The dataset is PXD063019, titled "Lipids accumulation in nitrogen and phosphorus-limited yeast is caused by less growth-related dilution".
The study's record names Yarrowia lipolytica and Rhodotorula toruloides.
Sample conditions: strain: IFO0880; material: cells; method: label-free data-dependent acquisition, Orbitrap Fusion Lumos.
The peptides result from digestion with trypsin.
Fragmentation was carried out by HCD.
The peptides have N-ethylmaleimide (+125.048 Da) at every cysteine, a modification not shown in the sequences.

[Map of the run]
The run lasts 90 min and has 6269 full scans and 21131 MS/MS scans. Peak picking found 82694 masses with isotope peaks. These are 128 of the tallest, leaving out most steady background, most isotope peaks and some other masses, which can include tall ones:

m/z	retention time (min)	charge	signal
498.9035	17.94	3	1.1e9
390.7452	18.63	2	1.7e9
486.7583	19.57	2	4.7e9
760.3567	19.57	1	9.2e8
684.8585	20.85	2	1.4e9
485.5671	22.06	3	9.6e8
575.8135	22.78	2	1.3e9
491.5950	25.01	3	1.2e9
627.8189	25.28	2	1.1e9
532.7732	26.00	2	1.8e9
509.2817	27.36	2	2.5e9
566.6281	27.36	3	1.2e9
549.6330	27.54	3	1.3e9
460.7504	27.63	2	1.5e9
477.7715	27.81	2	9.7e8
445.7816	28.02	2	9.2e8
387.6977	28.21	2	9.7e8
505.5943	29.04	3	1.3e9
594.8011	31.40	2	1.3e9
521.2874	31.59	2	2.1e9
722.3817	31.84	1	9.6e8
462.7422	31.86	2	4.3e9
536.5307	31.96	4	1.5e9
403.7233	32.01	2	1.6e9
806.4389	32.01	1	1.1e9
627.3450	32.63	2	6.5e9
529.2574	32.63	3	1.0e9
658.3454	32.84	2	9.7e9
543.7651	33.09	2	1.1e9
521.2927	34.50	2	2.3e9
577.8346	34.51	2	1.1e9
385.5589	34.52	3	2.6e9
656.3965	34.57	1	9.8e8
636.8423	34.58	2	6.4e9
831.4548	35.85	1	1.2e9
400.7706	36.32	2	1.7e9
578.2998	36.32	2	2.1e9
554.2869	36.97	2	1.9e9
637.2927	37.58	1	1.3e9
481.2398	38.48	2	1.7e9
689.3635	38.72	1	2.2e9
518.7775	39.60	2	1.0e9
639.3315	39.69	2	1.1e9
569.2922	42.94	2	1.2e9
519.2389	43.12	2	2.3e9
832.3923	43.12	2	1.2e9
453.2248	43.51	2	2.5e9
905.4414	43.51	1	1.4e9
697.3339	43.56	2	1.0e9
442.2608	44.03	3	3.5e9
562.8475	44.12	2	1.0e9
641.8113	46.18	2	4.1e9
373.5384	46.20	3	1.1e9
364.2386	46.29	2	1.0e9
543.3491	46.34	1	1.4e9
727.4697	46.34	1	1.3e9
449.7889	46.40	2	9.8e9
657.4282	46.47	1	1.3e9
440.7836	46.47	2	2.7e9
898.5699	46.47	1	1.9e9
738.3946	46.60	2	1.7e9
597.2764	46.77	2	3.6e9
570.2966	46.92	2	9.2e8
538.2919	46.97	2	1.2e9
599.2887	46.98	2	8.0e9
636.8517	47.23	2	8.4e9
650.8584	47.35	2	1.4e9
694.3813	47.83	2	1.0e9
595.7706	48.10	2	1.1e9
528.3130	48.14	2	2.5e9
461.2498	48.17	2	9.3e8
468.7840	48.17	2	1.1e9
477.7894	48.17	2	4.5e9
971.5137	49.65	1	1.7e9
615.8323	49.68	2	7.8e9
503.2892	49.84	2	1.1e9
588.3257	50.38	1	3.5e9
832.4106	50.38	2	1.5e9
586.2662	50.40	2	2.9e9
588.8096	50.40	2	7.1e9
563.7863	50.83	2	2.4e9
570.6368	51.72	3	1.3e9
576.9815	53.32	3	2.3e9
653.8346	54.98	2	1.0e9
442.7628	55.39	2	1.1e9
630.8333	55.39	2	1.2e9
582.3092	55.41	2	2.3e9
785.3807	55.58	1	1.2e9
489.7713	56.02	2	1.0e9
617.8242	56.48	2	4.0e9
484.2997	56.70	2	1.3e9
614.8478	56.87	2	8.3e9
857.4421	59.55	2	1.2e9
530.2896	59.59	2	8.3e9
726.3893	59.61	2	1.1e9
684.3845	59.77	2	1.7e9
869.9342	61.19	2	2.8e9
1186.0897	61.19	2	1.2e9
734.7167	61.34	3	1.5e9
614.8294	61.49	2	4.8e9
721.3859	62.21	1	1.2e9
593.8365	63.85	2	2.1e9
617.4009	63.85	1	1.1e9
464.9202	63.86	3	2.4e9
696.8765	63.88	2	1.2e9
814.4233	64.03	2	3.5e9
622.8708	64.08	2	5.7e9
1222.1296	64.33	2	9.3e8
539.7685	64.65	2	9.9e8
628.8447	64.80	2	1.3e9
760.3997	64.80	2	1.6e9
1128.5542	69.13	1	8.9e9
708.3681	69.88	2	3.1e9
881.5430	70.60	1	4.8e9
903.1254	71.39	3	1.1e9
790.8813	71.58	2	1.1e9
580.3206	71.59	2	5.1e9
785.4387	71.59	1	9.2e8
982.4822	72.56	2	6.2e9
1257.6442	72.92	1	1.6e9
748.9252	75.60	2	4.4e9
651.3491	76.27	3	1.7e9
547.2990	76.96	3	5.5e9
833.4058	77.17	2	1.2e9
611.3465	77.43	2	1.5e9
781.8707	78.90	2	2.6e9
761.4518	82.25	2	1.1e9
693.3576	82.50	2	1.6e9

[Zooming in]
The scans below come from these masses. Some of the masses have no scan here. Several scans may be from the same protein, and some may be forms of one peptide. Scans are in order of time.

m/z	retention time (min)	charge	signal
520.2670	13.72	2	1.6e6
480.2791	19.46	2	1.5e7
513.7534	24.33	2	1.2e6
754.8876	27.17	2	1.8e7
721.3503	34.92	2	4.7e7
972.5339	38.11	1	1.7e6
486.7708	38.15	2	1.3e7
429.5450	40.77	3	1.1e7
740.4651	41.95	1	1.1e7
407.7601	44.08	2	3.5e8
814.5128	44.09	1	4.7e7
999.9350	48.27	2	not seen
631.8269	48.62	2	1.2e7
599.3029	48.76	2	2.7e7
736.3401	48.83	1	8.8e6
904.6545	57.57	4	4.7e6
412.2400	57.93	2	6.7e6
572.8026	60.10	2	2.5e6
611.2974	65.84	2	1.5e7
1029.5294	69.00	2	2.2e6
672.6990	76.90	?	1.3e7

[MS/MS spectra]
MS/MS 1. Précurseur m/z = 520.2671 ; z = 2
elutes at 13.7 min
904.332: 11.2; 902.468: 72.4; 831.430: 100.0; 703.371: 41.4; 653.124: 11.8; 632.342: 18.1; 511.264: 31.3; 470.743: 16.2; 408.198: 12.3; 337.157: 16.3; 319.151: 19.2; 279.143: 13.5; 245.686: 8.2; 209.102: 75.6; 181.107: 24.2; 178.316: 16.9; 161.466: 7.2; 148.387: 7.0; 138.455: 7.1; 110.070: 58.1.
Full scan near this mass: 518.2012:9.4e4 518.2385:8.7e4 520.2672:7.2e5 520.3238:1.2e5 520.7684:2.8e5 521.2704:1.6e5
Peak labels: 632.342 y6, 703.371 y7 +A, 831.430 y8 +Q, 902.468 y9 +A, 209.102 b2 +HA, 337.157 b3 +Q, 408.198 b4 +A, 319.151 b3-18, 181.107 a2, 511.264 precursor-18^2+, 110.070 imm(H)
Call: HAQAGAELSR
P(correct): 0.90
Source protein: Uncharacterized protein (AAT19DRAFT_16291, A0A2T0A2Y1)

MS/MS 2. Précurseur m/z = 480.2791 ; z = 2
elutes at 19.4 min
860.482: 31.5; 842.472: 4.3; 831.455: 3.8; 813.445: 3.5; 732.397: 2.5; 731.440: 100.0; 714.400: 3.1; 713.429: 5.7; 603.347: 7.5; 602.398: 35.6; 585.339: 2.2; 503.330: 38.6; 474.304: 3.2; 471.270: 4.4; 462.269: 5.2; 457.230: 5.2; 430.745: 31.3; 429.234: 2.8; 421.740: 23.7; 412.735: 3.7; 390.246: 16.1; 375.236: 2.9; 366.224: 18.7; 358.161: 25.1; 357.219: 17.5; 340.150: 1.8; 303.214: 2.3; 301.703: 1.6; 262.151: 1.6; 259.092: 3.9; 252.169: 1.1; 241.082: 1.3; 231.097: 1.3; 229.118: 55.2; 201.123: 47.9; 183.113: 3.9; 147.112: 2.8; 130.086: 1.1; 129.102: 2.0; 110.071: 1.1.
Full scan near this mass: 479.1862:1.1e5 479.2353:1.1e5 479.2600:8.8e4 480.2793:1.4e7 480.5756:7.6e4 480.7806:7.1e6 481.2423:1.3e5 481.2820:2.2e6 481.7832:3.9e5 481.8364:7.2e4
Peak labels: 147.112 y1 +K, 303.214 y2 +R, 390.246 y3 +S, 503.330 y4 +L, 252.169 y4^2+, 602.398 y5 +V, 301.703 y5^2+, 731.440 y6 +E, 366.224 y6^2+, 860.482 y7 +E, 430.745 y7^2+, 229.118 b2 +VE, 358.161 b3 +E, 457.230 b4 +V, 813.445 b7 +LSR, 129.102 y1-18, 130.086 y1-17, 713.429 y6-18, 357.219 y6-18^2+, 842.472 y7-18, 421.740 y7-18^2+, 340.150 b3-18, 201.123 a2, 429.234 a4, 471.270 precursor-18^2+, 231.097 int EE-28, 241.082 int EE-18, 259.092 int EE
Call: VEEVLSRK
P(correct): 0.99
Source protein: 3-hydroxyisobutyryl-CoA hydrolase (FGENESH: predicted gene_7.106, A0A0K3CH59)

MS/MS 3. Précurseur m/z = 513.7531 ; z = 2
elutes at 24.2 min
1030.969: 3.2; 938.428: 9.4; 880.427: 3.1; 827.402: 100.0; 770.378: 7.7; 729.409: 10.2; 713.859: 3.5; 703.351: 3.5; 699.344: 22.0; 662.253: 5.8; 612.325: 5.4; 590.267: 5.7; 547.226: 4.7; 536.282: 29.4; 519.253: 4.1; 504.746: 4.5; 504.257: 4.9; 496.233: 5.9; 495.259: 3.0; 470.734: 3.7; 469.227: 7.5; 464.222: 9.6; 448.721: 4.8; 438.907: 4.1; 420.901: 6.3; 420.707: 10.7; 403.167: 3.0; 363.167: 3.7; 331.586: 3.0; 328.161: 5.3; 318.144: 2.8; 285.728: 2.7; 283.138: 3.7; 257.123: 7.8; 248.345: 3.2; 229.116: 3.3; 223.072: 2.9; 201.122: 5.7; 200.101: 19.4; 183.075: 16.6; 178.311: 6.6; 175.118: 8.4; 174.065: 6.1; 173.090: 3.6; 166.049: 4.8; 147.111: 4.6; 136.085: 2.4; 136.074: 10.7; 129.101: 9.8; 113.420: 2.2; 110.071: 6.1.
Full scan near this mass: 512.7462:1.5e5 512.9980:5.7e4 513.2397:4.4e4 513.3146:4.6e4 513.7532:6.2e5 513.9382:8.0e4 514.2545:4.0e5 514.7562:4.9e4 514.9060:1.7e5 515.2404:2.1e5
Peak labels: 175.118 y1 +R, 536.282 y4 +PTY, 699.344 y5 +Y, 770.378 y6 +A, 827.402 y7 +G, 200.101 b2 +AQ, 257.123 b3 +G, 328.161 b4 +A, 519.253 y4-17, 938.428 y8-17, 469.227 y8-18^2+, 183.075 b2-17, 504.746 precursor-18^2+, 136.074 imm(Y)
Call: AQGAYPTYR
P(correct): 0.99
Source protein: 3-hydroxyisobutyryl-CoA hydrolase (FGENESH: predicted gene_7.106, A0A0K3CH59)

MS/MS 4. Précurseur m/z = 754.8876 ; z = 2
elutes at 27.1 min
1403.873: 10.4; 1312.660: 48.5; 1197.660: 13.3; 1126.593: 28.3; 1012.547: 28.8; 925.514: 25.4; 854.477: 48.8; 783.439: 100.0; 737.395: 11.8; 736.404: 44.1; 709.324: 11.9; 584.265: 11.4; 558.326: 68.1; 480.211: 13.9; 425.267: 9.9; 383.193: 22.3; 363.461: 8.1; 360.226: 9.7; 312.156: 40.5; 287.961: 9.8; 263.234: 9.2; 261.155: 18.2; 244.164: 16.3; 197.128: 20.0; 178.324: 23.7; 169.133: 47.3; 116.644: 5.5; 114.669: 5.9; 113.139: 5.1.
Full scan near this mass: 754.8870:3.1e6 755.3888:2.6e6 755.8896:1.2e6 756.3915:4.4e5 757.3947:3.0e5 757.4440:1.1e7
Peak labels: 261.155 y2 +NK, 360.226 y3 +V, 558.326 y5 +PT, 783.439 y7 +PQ, 854.477 y8 +A, 925.514 y9 +A, 1012.547 y10 +S, 1126.593 y11 +N, 1312.660 y13 +DA, 197.128 b2 +PV, 312.156 b3 +D, 383.193 b4 +A, 584.265 b6 +NS, 480.211 b5-17, 709.324 b8-17, 169.133 a2
Call: PVDANSAAPQPTVNK
P(correct): 0.99
Source protein: Cell wall surface anchor family protein (FGENESH: predicted gene_14.66, A0A0K3CQ97)

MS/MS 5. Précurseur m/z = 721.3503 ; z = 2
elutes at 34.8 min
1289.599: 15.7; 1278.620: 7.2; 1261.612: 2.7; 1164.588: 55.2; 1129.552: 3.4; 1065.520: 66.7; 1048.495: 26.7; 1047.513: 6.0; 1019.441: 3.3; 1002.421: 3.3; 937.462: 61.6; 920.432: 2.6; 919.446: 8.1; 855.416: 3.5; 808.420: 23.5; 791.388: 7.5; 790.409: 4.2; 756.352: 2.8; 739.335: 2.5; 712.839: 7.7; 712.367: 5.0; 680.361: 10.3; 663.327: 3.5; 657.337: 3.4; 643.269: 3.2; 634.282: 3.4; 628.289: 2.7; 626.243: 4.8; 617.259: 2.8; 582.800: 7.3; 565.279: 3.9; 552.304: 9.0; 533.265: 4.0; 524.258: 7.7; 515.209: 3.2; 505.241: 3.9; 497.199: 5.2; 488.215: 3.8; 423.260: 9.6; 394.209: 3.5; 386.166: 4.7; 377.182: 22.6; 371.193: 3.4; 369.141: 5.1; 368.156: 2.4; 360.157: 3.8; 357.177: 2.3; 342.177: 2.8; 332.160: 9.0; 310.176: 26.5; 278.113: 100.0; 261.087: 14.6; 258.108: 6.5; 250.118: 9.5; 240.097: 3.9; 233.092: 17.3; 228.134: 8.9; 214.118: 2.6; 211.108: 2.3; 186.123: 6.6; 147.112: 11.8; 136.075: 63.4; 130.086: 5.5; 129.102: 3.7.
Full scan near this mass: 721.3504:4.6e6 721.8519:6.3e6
Peak labels: 147.112 y1 +K, 310.176 y2 +Y, 423.260 y3 +I, 552.304 y4 +E, 680.361 y5 +Q, 808.420 y6 +Q, 937.462 y7 +E, 1065.520 y8 +Q, 533.265 y8^2+, 1164.588 y9 +V, 582.800 y9^2+, 278.113 b2 +YN, 377.182 b3 +V, 505.241 b4 +Q, 634.282 b5 +E, 1019.441 b8 +QQE, 129.102 y1-18, 130.086 y1-17, 790.409 y6-18, 791.388 y6-17, 919.446 y7-18, 920.432 y7-17, 1047.513 y8-18, 1048.495 y8-17, 524.258 y8-18^2+, 1261.612 y10-17, 261.087 b2-17, 360.157 b3-17, 488.215 b4-17, 617.259 b5-17, 1002.421 b8-17, 250.118 a2, 712.839 precursor-17^2+, 186.123 int NV-28, 214.118 int NV, 228.134 int VQ, 240.097 int QE-18, 258.108 int QE, 342.177 int NVQ, 357.177 int VQE, 368.156 int QEQ-18, 371.193 int QEI, 386.166 int QEQ, 515.209 int EQQE, 136.075 imm(Y)
Call: YNVQEQQEIYK
P(correct): 0.99
Source protein: Atypical/TAF1 protein kinase (FGENESH: predicted gene_1.38, A0A0K3C6A7)

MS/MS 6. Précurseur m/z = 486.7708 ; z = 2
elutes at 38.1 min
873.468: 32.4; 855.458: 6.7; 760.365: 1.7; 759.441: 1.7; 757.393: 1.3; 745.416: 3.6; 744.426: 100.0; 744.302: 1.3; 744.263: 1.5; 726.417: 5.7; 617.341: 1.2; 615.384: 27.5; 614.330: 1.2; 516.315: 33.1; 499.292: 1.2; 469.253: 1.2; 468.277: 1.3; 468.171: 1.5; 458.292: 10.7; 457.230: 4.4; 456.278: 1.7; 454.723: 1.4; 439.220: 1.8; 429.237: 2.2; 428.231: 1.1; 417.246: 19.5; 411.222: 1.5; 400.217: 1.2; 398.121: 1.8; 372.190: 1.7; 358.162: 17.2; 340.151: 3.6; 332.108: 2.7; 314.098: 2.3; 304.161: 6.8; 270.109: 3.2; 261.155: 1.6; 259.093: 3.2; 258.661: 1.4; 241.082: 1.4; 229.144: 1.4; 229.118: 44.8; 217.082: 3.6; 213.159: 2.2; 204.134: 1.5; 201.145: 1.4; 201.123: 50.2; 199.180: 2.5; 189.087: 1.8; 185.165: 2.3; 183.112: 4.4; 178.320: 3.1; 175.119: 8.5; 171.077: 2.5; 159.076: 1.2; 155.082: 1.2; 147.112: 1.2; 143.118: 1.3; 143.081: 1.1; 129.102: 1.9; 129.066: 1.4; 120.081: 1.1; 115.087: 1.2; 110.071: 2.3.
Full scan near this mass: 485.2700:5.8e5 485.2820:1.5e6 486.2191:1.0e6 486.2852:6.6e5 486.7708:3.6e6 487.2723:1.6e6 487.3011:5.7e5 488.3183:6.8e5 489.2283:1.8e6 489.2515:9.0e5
Peak labels: 175.119 y1 +R, 304.161 y2 +E, 417.246 y3 +L, 516.315 y4 +V, 258.661 y4^2+, 615.384 y5 +V, 744.426 y6 +E, 873.468 y7 +E, 229.118 b2 +VE, 358.162 b3 +E, 457.230 b4 +V, 400.217 y3-17, 499.292 y4-17, 726.417 y6-18, 855.458 y7-18, 428.231 y7-18^2+, 340.151 b3-18, 439.220 b4-18, 201.123 a2, 429.237 a4, 185.165 int VL-28, 213.159 int VL, 241.082 int EE-18, 259.093 int EE
Call: VEEVVLER
P(correct): 0.99
Source protein: FGENESH: predicted gene_5.623 protein (FGENESH: predicted gene_5.623, A0A0K3CF63)

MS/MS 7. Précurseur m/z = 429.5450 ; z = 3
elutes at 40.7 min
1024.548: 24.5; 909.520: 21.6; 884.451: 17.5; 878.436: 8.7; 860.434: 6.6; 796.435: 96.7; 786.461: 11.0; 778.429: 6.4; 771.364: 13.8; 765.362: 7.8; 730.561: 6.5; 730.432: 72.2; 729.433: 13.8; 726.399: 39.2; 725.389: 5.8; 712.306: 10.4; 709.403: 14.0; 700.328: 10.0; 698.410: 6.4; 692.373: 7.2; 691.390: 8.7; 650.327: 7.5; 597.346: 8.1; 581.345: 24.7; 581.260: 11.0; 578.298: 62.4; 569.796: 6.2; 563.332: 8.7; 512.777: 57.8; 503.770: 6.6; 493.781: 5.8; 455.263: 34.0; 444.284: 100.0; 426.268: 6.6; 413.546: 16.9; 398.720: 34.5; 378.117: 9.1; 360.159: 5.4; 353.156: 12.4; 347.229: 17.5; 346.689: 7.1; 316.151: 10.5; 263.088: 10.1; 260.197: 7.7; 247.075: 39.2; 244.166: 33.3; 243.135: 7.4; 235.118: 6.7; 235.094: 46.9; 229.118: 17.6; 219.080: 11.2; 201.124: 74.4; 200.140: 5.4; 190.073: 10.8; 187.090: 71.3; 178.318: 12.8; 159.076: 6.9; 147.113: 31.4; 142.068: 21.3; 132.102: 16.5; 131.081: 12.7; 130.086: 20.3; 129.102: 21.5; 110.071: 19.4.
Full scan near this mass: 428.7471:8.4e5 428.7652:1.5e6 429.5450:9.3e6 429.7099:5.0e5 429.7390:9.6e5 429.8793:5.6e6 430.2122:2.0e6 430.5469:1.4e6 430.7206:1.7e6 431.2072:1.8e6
Peak labels: 147.113 y1 +K, 260.197 y2 +I, 347.229 y3 +S, 444.284 y4 +P, 581.345 y5 +H, 709.403 y6 +Q, 796.435 y7 +S, 398.720 y7^2+, 909.520 y8 +L, 455.263 y8^2+, 1024.548 y9 +D, 512.777 y9^2+, 578.298 y10^2+ +M, 263.088 b2 +MM, 378.117 b3 +D, 129.102 y1-18, 130.086 y1-17, 426.268 y4-18, 563.332 y5-18, 691.390 y6-18, 692.373 y6-17, 346.689 y6-17^2+, 778.429 y7-18, 503.770 y9-18^2+, 235.094 a2, 201.124 int LS, 219.080 int MD-28, 229.118 int DL, 247.075 int MD, 316.151 int DLS, 353.156 int SQH, 360.159 int MDL, 110.071 imm(H)
Call: MMDLSQHPSIK
P(correct): 0.99
Source protein: Uncharacterized protein (FGENESH: predicted gene_14.26, A0A0K3CQ61)

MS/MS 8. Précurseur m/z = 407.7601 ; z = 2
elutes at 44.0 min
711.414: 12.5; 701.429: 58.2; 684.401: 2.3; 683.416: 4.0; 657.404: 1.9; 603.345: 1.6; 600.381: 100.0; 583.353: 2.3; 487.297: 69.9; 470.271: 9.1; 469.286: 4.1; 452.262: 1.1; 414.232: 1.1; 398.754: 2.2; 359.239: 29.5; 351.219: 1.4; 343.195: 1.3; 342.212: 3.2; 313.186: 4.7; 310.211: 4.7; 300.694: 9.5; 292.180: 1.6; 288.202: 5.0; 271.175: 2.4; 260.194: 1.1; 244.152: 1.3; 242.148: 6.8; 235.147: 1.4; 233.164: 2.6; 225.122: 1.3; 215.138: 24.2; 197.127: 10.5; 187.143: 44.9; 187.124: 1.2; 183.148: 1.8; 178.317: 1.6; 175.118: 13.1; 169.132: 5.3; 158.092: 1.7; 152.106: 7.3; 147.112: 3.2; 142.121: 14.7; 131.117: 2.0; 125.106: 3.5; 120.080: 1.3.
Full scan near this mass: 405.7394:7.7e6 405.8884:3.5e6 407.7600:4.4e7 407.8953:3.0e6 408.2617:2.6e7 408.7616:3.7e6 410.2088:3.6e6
Peak labels: 175.118 y1 +R, 288.202 y2 +I, 359.239 y3 +A, 487.297 y4 +Q, 244.152 y4^2+, 600.381 y5 +I, 300.694 y5^2+, 701.429 y6 +T, 351.219 y6^2+, 215.138 b2 +LT, 158.092 y1-17, 271.175 y2-17, 342.212 y3-17, 469.286 y4-18, 470.271 y4-17, 583.353 y5-17, 292.180 y5-17^2+, 683.416 y6-18, 684.401 y6-17, 197.127 b2-18, 310.211 b3-18, 187.143 a2, 398.754 precursor-18^2+, 242.148 int IQ, 313.186 int IQA, 343.195 int TIQ, 414.232 int TIQA
Call: LTIQAIR
P(correct): 0.95
Source protein: 3-hydroxyisobutyryl-CoA hydrolase (FGENESH: predicted gene_7.106, A0A0K3CH59)

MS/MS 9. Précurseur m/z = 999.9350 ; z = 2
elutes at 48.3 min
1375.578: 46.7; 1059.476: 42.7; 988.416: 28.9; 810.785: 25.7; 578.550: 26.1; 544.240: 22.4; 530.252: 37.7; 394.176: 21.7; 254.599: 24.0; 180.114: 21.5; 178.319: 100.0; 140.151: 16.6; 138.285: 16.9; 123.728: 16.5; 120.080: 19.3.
Peak labels: 530.252 y4, 988.416 y8, 1059.476 y9 +A, 1375.578 y13, 120.080 imm(F)
Call: SFFGGGAGTSAAAEEEPEER
P(correct): 0.60
Competing matches: none of these, 0.40
Source protein: BY PROTMAP: gi|472583017|gb|EMS20679.1| chaperone protein [Rhodosporidium toruloides NP11] gi|647396648|emb|CDR39087.1| RHTO0S04e01002g1_1 [Rhodosporidium toruloides] (FGENESH: predicted gene_9.319, A0A0K3CK93), if the peptide is right

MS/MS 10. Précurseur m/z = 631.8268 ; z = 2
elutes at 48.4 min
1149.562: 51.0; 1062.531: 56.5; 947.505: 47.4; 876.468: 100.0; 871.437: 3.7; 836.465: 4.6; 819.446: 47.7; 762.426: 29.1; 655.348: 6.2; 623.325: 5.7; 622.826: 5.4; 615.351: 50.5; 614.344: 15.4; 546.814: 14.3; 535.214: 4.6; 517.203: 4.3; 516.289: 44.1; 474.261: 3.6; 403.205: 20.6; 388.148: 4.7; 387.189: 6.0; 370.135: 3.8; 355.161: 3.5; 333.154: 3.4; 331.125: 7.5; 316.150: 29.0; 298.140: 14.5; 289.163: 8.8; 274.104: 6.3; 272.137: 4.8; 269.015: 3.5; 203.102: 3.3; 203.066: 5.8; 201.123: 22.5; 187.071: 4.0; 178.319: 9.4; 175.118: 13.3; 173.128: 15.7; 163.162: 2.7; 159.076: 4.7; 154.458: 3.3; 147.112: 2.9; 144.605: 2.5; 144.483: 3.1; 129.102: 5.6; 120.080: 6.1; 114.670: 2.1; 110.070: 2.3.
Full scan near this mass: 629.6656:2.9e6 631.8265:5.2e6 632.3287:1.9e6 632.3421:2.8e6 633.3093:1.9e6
Peak labels: 175.118 y1 +R, 289.163 y2 +N, 403.205 y3 +N, 516.289 y4 +L, 615.351 y5 +V, 762.426 y6 +F, 819.446 y7 +G, 876.468 y8 +G, 947.505 y9 +A, 474.261 y9^2+, 1062.531 y10 +D, 1149.562 y11 +S, 201.123 b2 +IS, 316.150 b3 +D, 387.189 b4 +A, 272.137 y2-17, 298.140 b3-18, 173.128 a2, 622.826 precursor-18^2+, 159.076 int DA-28, 187.071 int DA, 203.066 int SD, 274.104 int SDA, 331.125 int SDAG, 333.154 int AGGF, 120.080 imm(F), 623.325 precursor-18^2+ M+1
Call: ISDAGGFVLNNR
P(correct): 0.99
Source protein: Protein phosphatase 2C-domain containing protein (AAT19DRAFT_11667, A0A2S9ZW90)

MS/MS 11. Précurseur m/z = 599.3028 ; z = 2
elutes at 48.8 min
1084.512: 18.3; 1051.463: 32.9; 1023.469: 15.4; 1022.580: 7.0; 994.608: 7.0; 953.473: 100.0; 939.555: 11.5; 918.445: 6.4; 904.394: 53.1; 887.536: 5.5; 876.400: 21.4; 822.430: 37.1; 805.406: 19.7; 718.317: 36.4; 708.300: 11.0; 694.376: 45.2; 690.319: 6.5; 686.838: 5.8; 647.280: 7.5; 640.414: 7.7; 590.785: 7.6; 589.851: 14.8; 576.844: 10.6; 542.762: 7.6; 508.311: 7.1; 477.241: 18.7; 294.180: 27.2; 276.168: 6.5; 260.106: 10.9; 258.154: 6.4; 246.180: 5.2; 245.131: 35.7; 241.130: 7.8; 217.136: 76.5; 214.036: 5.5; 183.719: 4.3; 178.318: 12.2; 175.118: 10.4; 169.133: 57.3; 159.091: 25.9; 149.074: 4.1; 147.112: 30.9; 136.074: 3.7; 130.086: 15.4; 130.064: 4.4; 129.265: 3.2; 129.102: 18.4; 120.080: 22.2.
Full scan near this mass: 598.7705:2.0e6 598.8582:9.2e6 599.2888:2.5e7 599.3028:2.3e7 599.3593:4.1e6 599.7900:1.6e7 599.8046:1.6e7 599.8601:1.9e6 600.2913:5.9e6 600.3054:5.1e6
Peak labels: 147.112 y1 +K, 246.180 y2 +V, 508.311 y4 +YV, 694.376 y6 +GE, 822.430 y7 +Q, 953.473 y8 +M, 477.241 y8^2+, 1084.512 y9 +M, 542.762 y9^2+, 245.131 b2 +LM, 129.102 y1-18, 130.086 y1-17, 805.406 y7-17, 217.136 a2, 590.785 precursor-17^2+, 260.106 int MQ, 136.074 imm(Y)
Call: LMMQGEYVVK
P(correct): 0.99
Source protein: RHTO0S07e08174g1_1 (RHTO0S_07e08174g, A0A061B854)

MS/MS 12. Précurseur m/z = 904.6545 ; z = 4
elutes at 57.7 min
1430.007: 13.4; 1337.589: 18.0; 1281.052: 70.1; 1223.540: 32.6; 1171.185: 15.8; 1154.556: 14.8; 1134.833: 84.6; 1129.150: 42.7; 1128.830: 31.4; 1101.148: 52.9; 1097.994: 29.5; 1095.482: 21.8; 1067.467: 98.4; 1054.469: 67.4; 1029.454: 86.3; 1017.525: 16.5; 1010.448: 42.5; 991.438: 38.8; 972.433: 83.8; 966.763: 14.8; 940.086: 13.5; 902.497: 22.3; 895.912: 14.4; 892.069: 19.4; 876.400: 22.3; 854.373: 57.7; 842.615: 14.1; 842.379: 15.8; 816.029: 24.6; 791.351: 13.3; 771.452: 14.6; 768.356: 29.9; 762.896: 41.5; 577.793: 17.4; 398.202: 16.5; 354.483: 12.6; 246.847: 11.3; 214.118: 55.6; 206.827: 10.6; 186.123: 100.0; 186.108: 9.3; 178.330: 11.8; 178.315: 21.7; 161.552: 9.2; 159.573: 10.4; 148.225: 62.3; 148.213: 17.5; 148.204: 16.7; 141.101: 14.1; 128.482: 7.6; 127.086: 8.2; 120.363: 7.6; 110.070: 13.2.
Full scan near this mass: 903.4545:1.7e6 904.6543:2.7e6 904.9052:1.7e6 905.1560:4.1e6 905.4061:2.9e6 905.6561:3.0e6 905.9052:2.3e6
Peak labels: 771.452 y8, 902.497 y9 +M, 1017.525 y10 +D, 1154.556 y11 +H, 577.793 y11^2+, 768.356 y14^2+ +YSM, 876.400 y16^2+ +SE, 1054.469 y19^2+ +PQM, 1097.994 y20^2+ +S, 1223.540 y23^2+ +GGH, 816.029 y23^3+, 1281.052 y24^2+ +N(deam), 854.373 y24^3+, 1337.589 y25^2+ +I, 892.069 y25^3+, 940.086 y27^3+ +GS, 972.433 y28^3+ +P, 991.438 y29^3+ +G, 1010.448 y30^3+ +G, 1029.454 y31^3+ +G, 1067.467 y32^3+ +N, 1101.148 y33^3+ +T, 1134.833 y34^3+ +T, 214.118 b2 +NV, 398.202 b4-18, 186.123 a2, 110.070 imm(H)
Call: NVTTNGGGPGSIN(deam)GGHSPQMSEYSMHDMVANGALAR
P(correct): 0.95
Source protein: Uncharacterized protein (AAT19DRAFT_16291, A0A2T0A2Y1)

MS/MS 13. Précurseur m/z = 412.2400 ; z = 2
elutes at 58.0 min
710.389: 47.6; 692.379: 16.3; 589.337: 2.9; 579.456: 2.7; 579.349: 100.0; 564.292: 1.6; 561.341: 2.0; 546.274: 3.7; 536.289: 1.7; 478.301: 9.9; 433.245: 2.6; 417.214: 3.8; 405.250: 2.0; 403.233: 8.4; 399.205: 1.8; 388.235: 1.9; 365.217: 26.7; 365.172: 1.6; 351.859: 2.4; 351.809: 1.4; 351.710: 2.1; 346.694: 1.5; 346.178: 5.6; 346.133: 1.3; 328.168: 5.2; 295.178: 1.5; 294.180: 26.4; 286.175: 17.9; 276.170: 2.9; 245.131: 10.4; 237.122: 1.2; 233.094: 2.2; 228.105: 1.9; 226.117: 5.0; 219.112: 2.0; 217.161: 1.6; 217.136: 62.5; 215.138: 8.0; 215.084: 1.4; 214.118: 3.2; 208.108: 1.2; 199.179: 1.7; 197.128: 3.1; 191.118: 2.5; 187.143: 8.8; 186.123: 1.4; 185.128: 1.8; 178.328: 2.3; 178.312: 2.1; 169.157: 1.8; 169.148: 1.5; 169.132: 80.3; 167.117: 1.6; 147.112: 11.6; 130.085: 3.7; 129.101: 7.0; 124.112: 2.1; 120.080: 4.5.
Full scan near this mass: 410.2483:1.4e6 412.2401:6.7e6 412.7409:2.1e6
Peak labels: 147.112 y1 +K, 294.180 y2 +F, 365.217 y3 +A, 478.301 y4 +I, 579.349 y5 +T, 710.389 y6 +M, 245.131 b2 +LM, 346.178 b3 +T, 129.101 y1-18, 130.085 y1-17, 276.170 y2-18, 561.341 y5-18, 692.379 y6-18, 346.694 y6-18^2+, 328.168 b3-18, 217.136 a2, 403.233 precursor-18^2+, 185.128 int IA, 187.143 int TI-28, 191.118 int AF-28, 197.128 int TI-18, 215.084 int MT-18, 215.138 int TI, 219.112 int AF, 233.094 int MT, 286.175 int TIA, 417.214 int MTIA, 433.245 int TIAF, 120.080 imm(F)
Call: LMTIAFK
P(correct): 0.99
Source protein: Atypical/TAF1 protein kinase (FGENESH: predicted gene_1.38, A0A0K3C6A7)

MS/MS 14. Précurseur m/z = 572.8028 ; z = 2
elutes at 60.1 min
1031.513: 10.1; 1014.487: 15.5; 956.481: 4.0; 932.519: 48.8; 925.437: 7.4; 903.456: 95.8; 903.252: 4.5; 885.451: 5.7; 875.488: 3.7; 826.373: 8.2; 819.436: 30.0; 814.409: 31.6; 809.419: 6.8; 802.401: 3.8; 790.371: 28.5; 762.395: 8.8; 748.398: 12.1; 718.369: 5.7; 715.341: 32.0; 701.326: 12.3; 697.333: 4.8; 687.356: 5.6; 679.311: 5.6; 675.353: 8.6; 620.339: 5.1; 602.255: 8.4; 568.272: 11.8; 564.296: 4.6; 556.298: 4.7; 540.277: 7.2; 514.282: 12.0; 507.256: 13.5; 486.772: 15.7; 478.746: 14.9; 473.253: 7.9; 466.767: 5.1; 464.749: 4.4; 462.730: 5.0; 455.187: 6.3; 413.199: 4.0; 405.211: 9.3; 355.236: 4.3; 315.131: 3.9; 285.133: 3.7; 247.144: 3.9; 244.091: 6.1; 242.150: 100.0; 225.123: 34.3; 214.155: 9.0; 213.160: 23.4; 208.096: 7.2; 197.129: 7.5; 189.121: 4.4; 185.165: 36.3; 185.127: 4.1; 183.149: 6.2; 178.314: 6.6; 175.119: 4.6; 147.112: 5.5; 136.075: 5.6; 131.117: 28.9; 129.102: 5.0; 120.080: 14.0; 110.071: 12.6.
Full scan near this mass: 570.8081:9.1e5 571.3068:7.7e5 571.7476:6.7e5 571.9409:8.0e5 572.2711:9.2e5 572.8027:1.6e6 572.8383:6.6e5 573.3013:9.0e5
Peak labels: 189.121 y2 +VA, 473.253 y4 +HF, 675.353 y6 +TT, 790.371 y7 +D, 903.456 y8 +I, 1031.513 y9 +Q, 242.150 b2 +IQ, 355.236 b3 +I, 809.419 b7, 405.211 b7^2+, 956.481 b8 +F, 478.746 b8^2+, 885.451 y8-18, 1014.487 y9-17, 507.256 y9-18^2+, 225.123 b2-17, 214.155 a2, 564.296 precursor-17^2+, 247.144 int FV, 285.133 int HF, 455.187 int DTTH, 110.071 imm(H), 120.080 imm(F)
Call: IQIDTTHFVA
P(correct): 0.99
Source protein: Chitin biosynthesis protein (AAT19DRAFT_16077, A0A2T0A5M8)

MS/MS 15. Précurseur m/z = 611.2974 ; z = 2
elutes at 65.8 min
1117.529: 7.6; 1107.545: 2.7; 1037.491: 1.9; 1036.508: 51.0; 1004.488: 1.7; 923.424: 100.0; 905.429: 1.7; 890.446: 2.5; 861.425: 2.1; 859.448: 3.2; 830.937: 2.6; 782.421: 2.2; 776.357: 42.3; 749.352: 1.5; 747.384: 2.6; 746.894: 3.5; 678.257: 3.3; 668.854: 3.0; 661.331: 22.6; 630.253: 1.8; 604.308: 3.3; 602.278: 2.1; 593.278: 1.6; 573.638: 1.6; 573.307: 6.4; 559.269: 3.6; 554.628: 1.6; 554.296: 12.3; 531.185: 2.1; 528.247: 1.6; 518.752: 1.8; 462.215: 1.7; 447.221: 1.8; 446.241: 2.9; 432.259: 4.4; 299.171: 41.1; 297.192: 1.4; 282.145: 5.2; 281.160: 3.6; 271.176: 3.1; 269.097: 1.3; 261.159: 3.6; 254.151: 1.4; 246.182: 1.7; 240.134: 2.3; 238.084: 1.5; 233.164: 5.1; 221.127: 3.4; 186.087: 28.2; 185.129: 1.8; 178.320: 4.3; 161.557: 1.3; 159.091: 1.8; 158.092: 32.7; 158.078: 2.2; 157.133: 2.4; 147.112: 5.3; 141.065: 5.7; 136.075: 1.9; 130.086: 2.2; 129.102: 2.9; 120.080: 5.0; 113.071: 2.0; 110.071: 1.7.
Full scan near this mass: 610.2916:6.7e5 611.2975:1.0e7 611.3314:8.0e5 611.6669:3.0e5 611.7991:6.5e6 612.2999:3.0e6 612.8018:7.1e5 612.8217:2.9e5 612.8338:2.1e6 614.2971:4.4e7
Peak labels: 147.112 y1 +K, 246.182 y2 +V, 432.259 y3 +W, 604.308 y5 +GD, 661.331 y6 +G, 776.357 y7 +D, 923.424 y8 +F, 462.215 y8^2+, 1036.508 y9 +L, 518.752 y9^2+, 1107.545 y10 +A, 186.087 b2 +NA, 299.171 b3 +L, 446.241 b4 +F, 129.102 y1-18, 130.086 y1-17, 281.160 b3-18, 282.145 b3-17, 158.092 a2, 271.176 a3, 157.133 int AL-28, 185.129 int AL, 233.164 int LF-28, 261.159 int LF, 447.221 int ALFD, 120.080 imm(F), 159.091 imm(W)
Call: NALFDGGDWVK
P(correct): 0.99
Source protein: Atypical/TAF1 protein kinase (FGENESH: predicted gene_1.38, A0A0K3C6A7)

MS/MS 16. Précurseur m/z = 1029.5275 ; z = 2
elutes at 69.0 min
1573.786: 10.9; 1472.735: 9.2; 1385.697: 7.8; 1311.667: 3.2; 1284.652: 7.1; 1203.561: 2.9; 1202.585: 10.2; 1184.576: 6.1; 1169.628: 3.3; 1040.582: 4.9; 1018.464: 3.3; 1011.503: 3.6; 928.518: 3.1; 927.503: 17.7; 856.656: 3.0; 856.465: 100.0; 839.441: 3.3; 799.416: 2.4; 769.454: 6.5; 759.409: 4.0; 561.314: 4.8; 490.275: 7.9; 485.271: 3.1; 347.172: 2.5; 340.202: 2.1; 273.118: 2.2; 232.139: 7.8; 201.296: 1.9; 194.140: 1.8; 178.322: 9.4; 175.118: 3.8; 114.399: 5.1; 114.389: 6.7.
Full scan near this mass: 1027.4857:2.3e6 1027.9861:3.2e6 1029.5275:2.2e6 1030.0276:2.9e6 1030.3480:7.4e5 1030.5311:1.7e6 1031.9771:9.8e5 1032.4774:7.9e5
Peak labels: 175.118 y1 +R, 490.275 y4 +PFA, 561.314 y5 +A, 759.409 y7 +PT, 856.465 y8 +P, 927.503 y9 +A, 1040.582 y10 +L, 1169.628 y11 +E, 1284.652 y12 +D, 1385.697 y13 +T, 1472.735 y14 +S, 1573.786 y15 +T, 485.271 b6, 1018.464 b11, 1202.585 b13 +LA, 839.441 y8-17, 1184.576 b13-18, 273.118 int GASG
Call: VGASGLTSTDELAPPTAPFAR
P(correct): 0.99
Source protein: ferric-chelate reductase (NADPH) (FGENESH: predicted gene_12.111, A0A0K3CNN1)

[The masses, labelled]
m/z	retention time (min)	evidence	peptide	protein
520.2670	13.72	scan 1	HAQAGAELSR	Uncharacterized protein (A0A2T0A2Y1)
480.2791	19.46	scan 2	VEEVLSRK	3-hydroxyisobutyryl-CoA hydrolase (A0A0K3CH59)
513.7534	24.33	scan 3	AQGAYPTYR	3-hydroxyisobutyryl-CoA hydrolase (A0A0K3CH59)
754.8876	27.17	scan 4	PVDANSAAPQPTVNK	Cell wall surface anchor family protein (A0A0K3CQ97)
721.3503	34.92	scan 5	YNVQEQQEIYK	Atypical/TAF1 protein kinase (A0A0K3C6A7)
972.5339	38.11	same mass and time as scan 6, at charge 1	VEEVVLER	FGENESH: predicted gene_5.623 protein (A0A0K3CF63)
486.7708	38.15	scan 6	VEEVVLER	FGENESH: predicted gene_5.623 protein (A0A0K3CF63)
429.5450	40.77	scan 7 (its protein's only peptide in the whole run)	MMDLSQHPSIK	Uncharacterized protein (A0A0K3CQ61) (rests on one peptide)
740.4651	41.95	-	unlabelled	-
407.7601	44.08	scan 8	LTIQAIR	3-hydroxyisobutyryl-CoA hydrolase (A0A0K3CH59)
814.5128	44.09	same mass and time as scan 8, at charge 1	LTIQAIR	3-hydroxyisobutyryl-CoA hydrolase (A0A0K3CH59)
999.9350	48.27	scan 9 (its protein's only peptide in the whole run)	SFFGGGAGTSAAAEEEPEER (uncertain)	BY PROTMAP: gi|472583017|gb|EMS20679.1| chaperone protein [Rhodosporidium toruloides NP11] gi|647396648|emb|CDR39087.1| RHTO0S04e01002g1_1 [Rhodosporidium toruloides] (A0A0K3CK93), if the peptide is right (rests on one peptide)
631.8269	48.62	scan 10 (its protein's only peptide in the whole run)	ISDAGGFVLNNR	Protein phosphatase 2C-domain containing protein (A0A2S9ZW90) (rests on one peptide)
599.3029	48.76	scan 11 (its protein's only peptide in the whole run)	LMMQGEYVVK	RHTO0S07e08174g1_1 (A0A061B854) (rests on one peptide)
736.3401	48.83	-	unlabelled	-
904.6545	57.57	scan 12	NVTTNGGGPGSIN(deam)GGHSPQMSEYSMHDMVANGALAR	Uncharacterized protein (A0A2T0A2Y1)
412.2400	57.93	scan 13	LMTIAFK	Atypical/TAF1 protein kinase (A0A0K3C6A7)
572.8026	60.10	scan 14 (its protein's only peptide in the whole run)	IQIDTTHFVA	Chitin biosynthesis protein (A0A2T0A5M8) (rests on one peptide)
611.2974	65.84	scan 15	NALFDGGDWVK	Atypical/TAF1 protein kinase (A0A0K3C6A7)
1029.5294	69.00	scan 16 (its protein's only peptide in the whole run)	VGASGLTSTDELAPPTAPFAR	ferric-chelate reductase (NADPH) (A0A0K3CNN1) (rests on one peptide)
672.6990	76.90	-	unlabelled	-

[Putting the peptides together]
- Scans 1 and 12: 2 peptides of Uncharacterized protein (AAT19DRAFT_16291, A0A2T0A2Y1). These scans cover residues 268-303 and 511-520 of its 611 residues.
- Scans 2, 3 and 8: 3 peptides of 3-hydroxyisobutyryl-CoA hydrolase (FGENESH: predicted gene_7.106, A0A0K3CH59). These scans cover residues 362-368, 459-467 and 521-528 of its 541 residues.
- Scans 5, 13 and 15: 3 peptides of Atypical/TAF1 protein kinase (FGENESH: predicted gene_1.38, A0A0K3C6A7). These scans cover residues 326-336, 647-653 and 832-842 of its 1147 residues.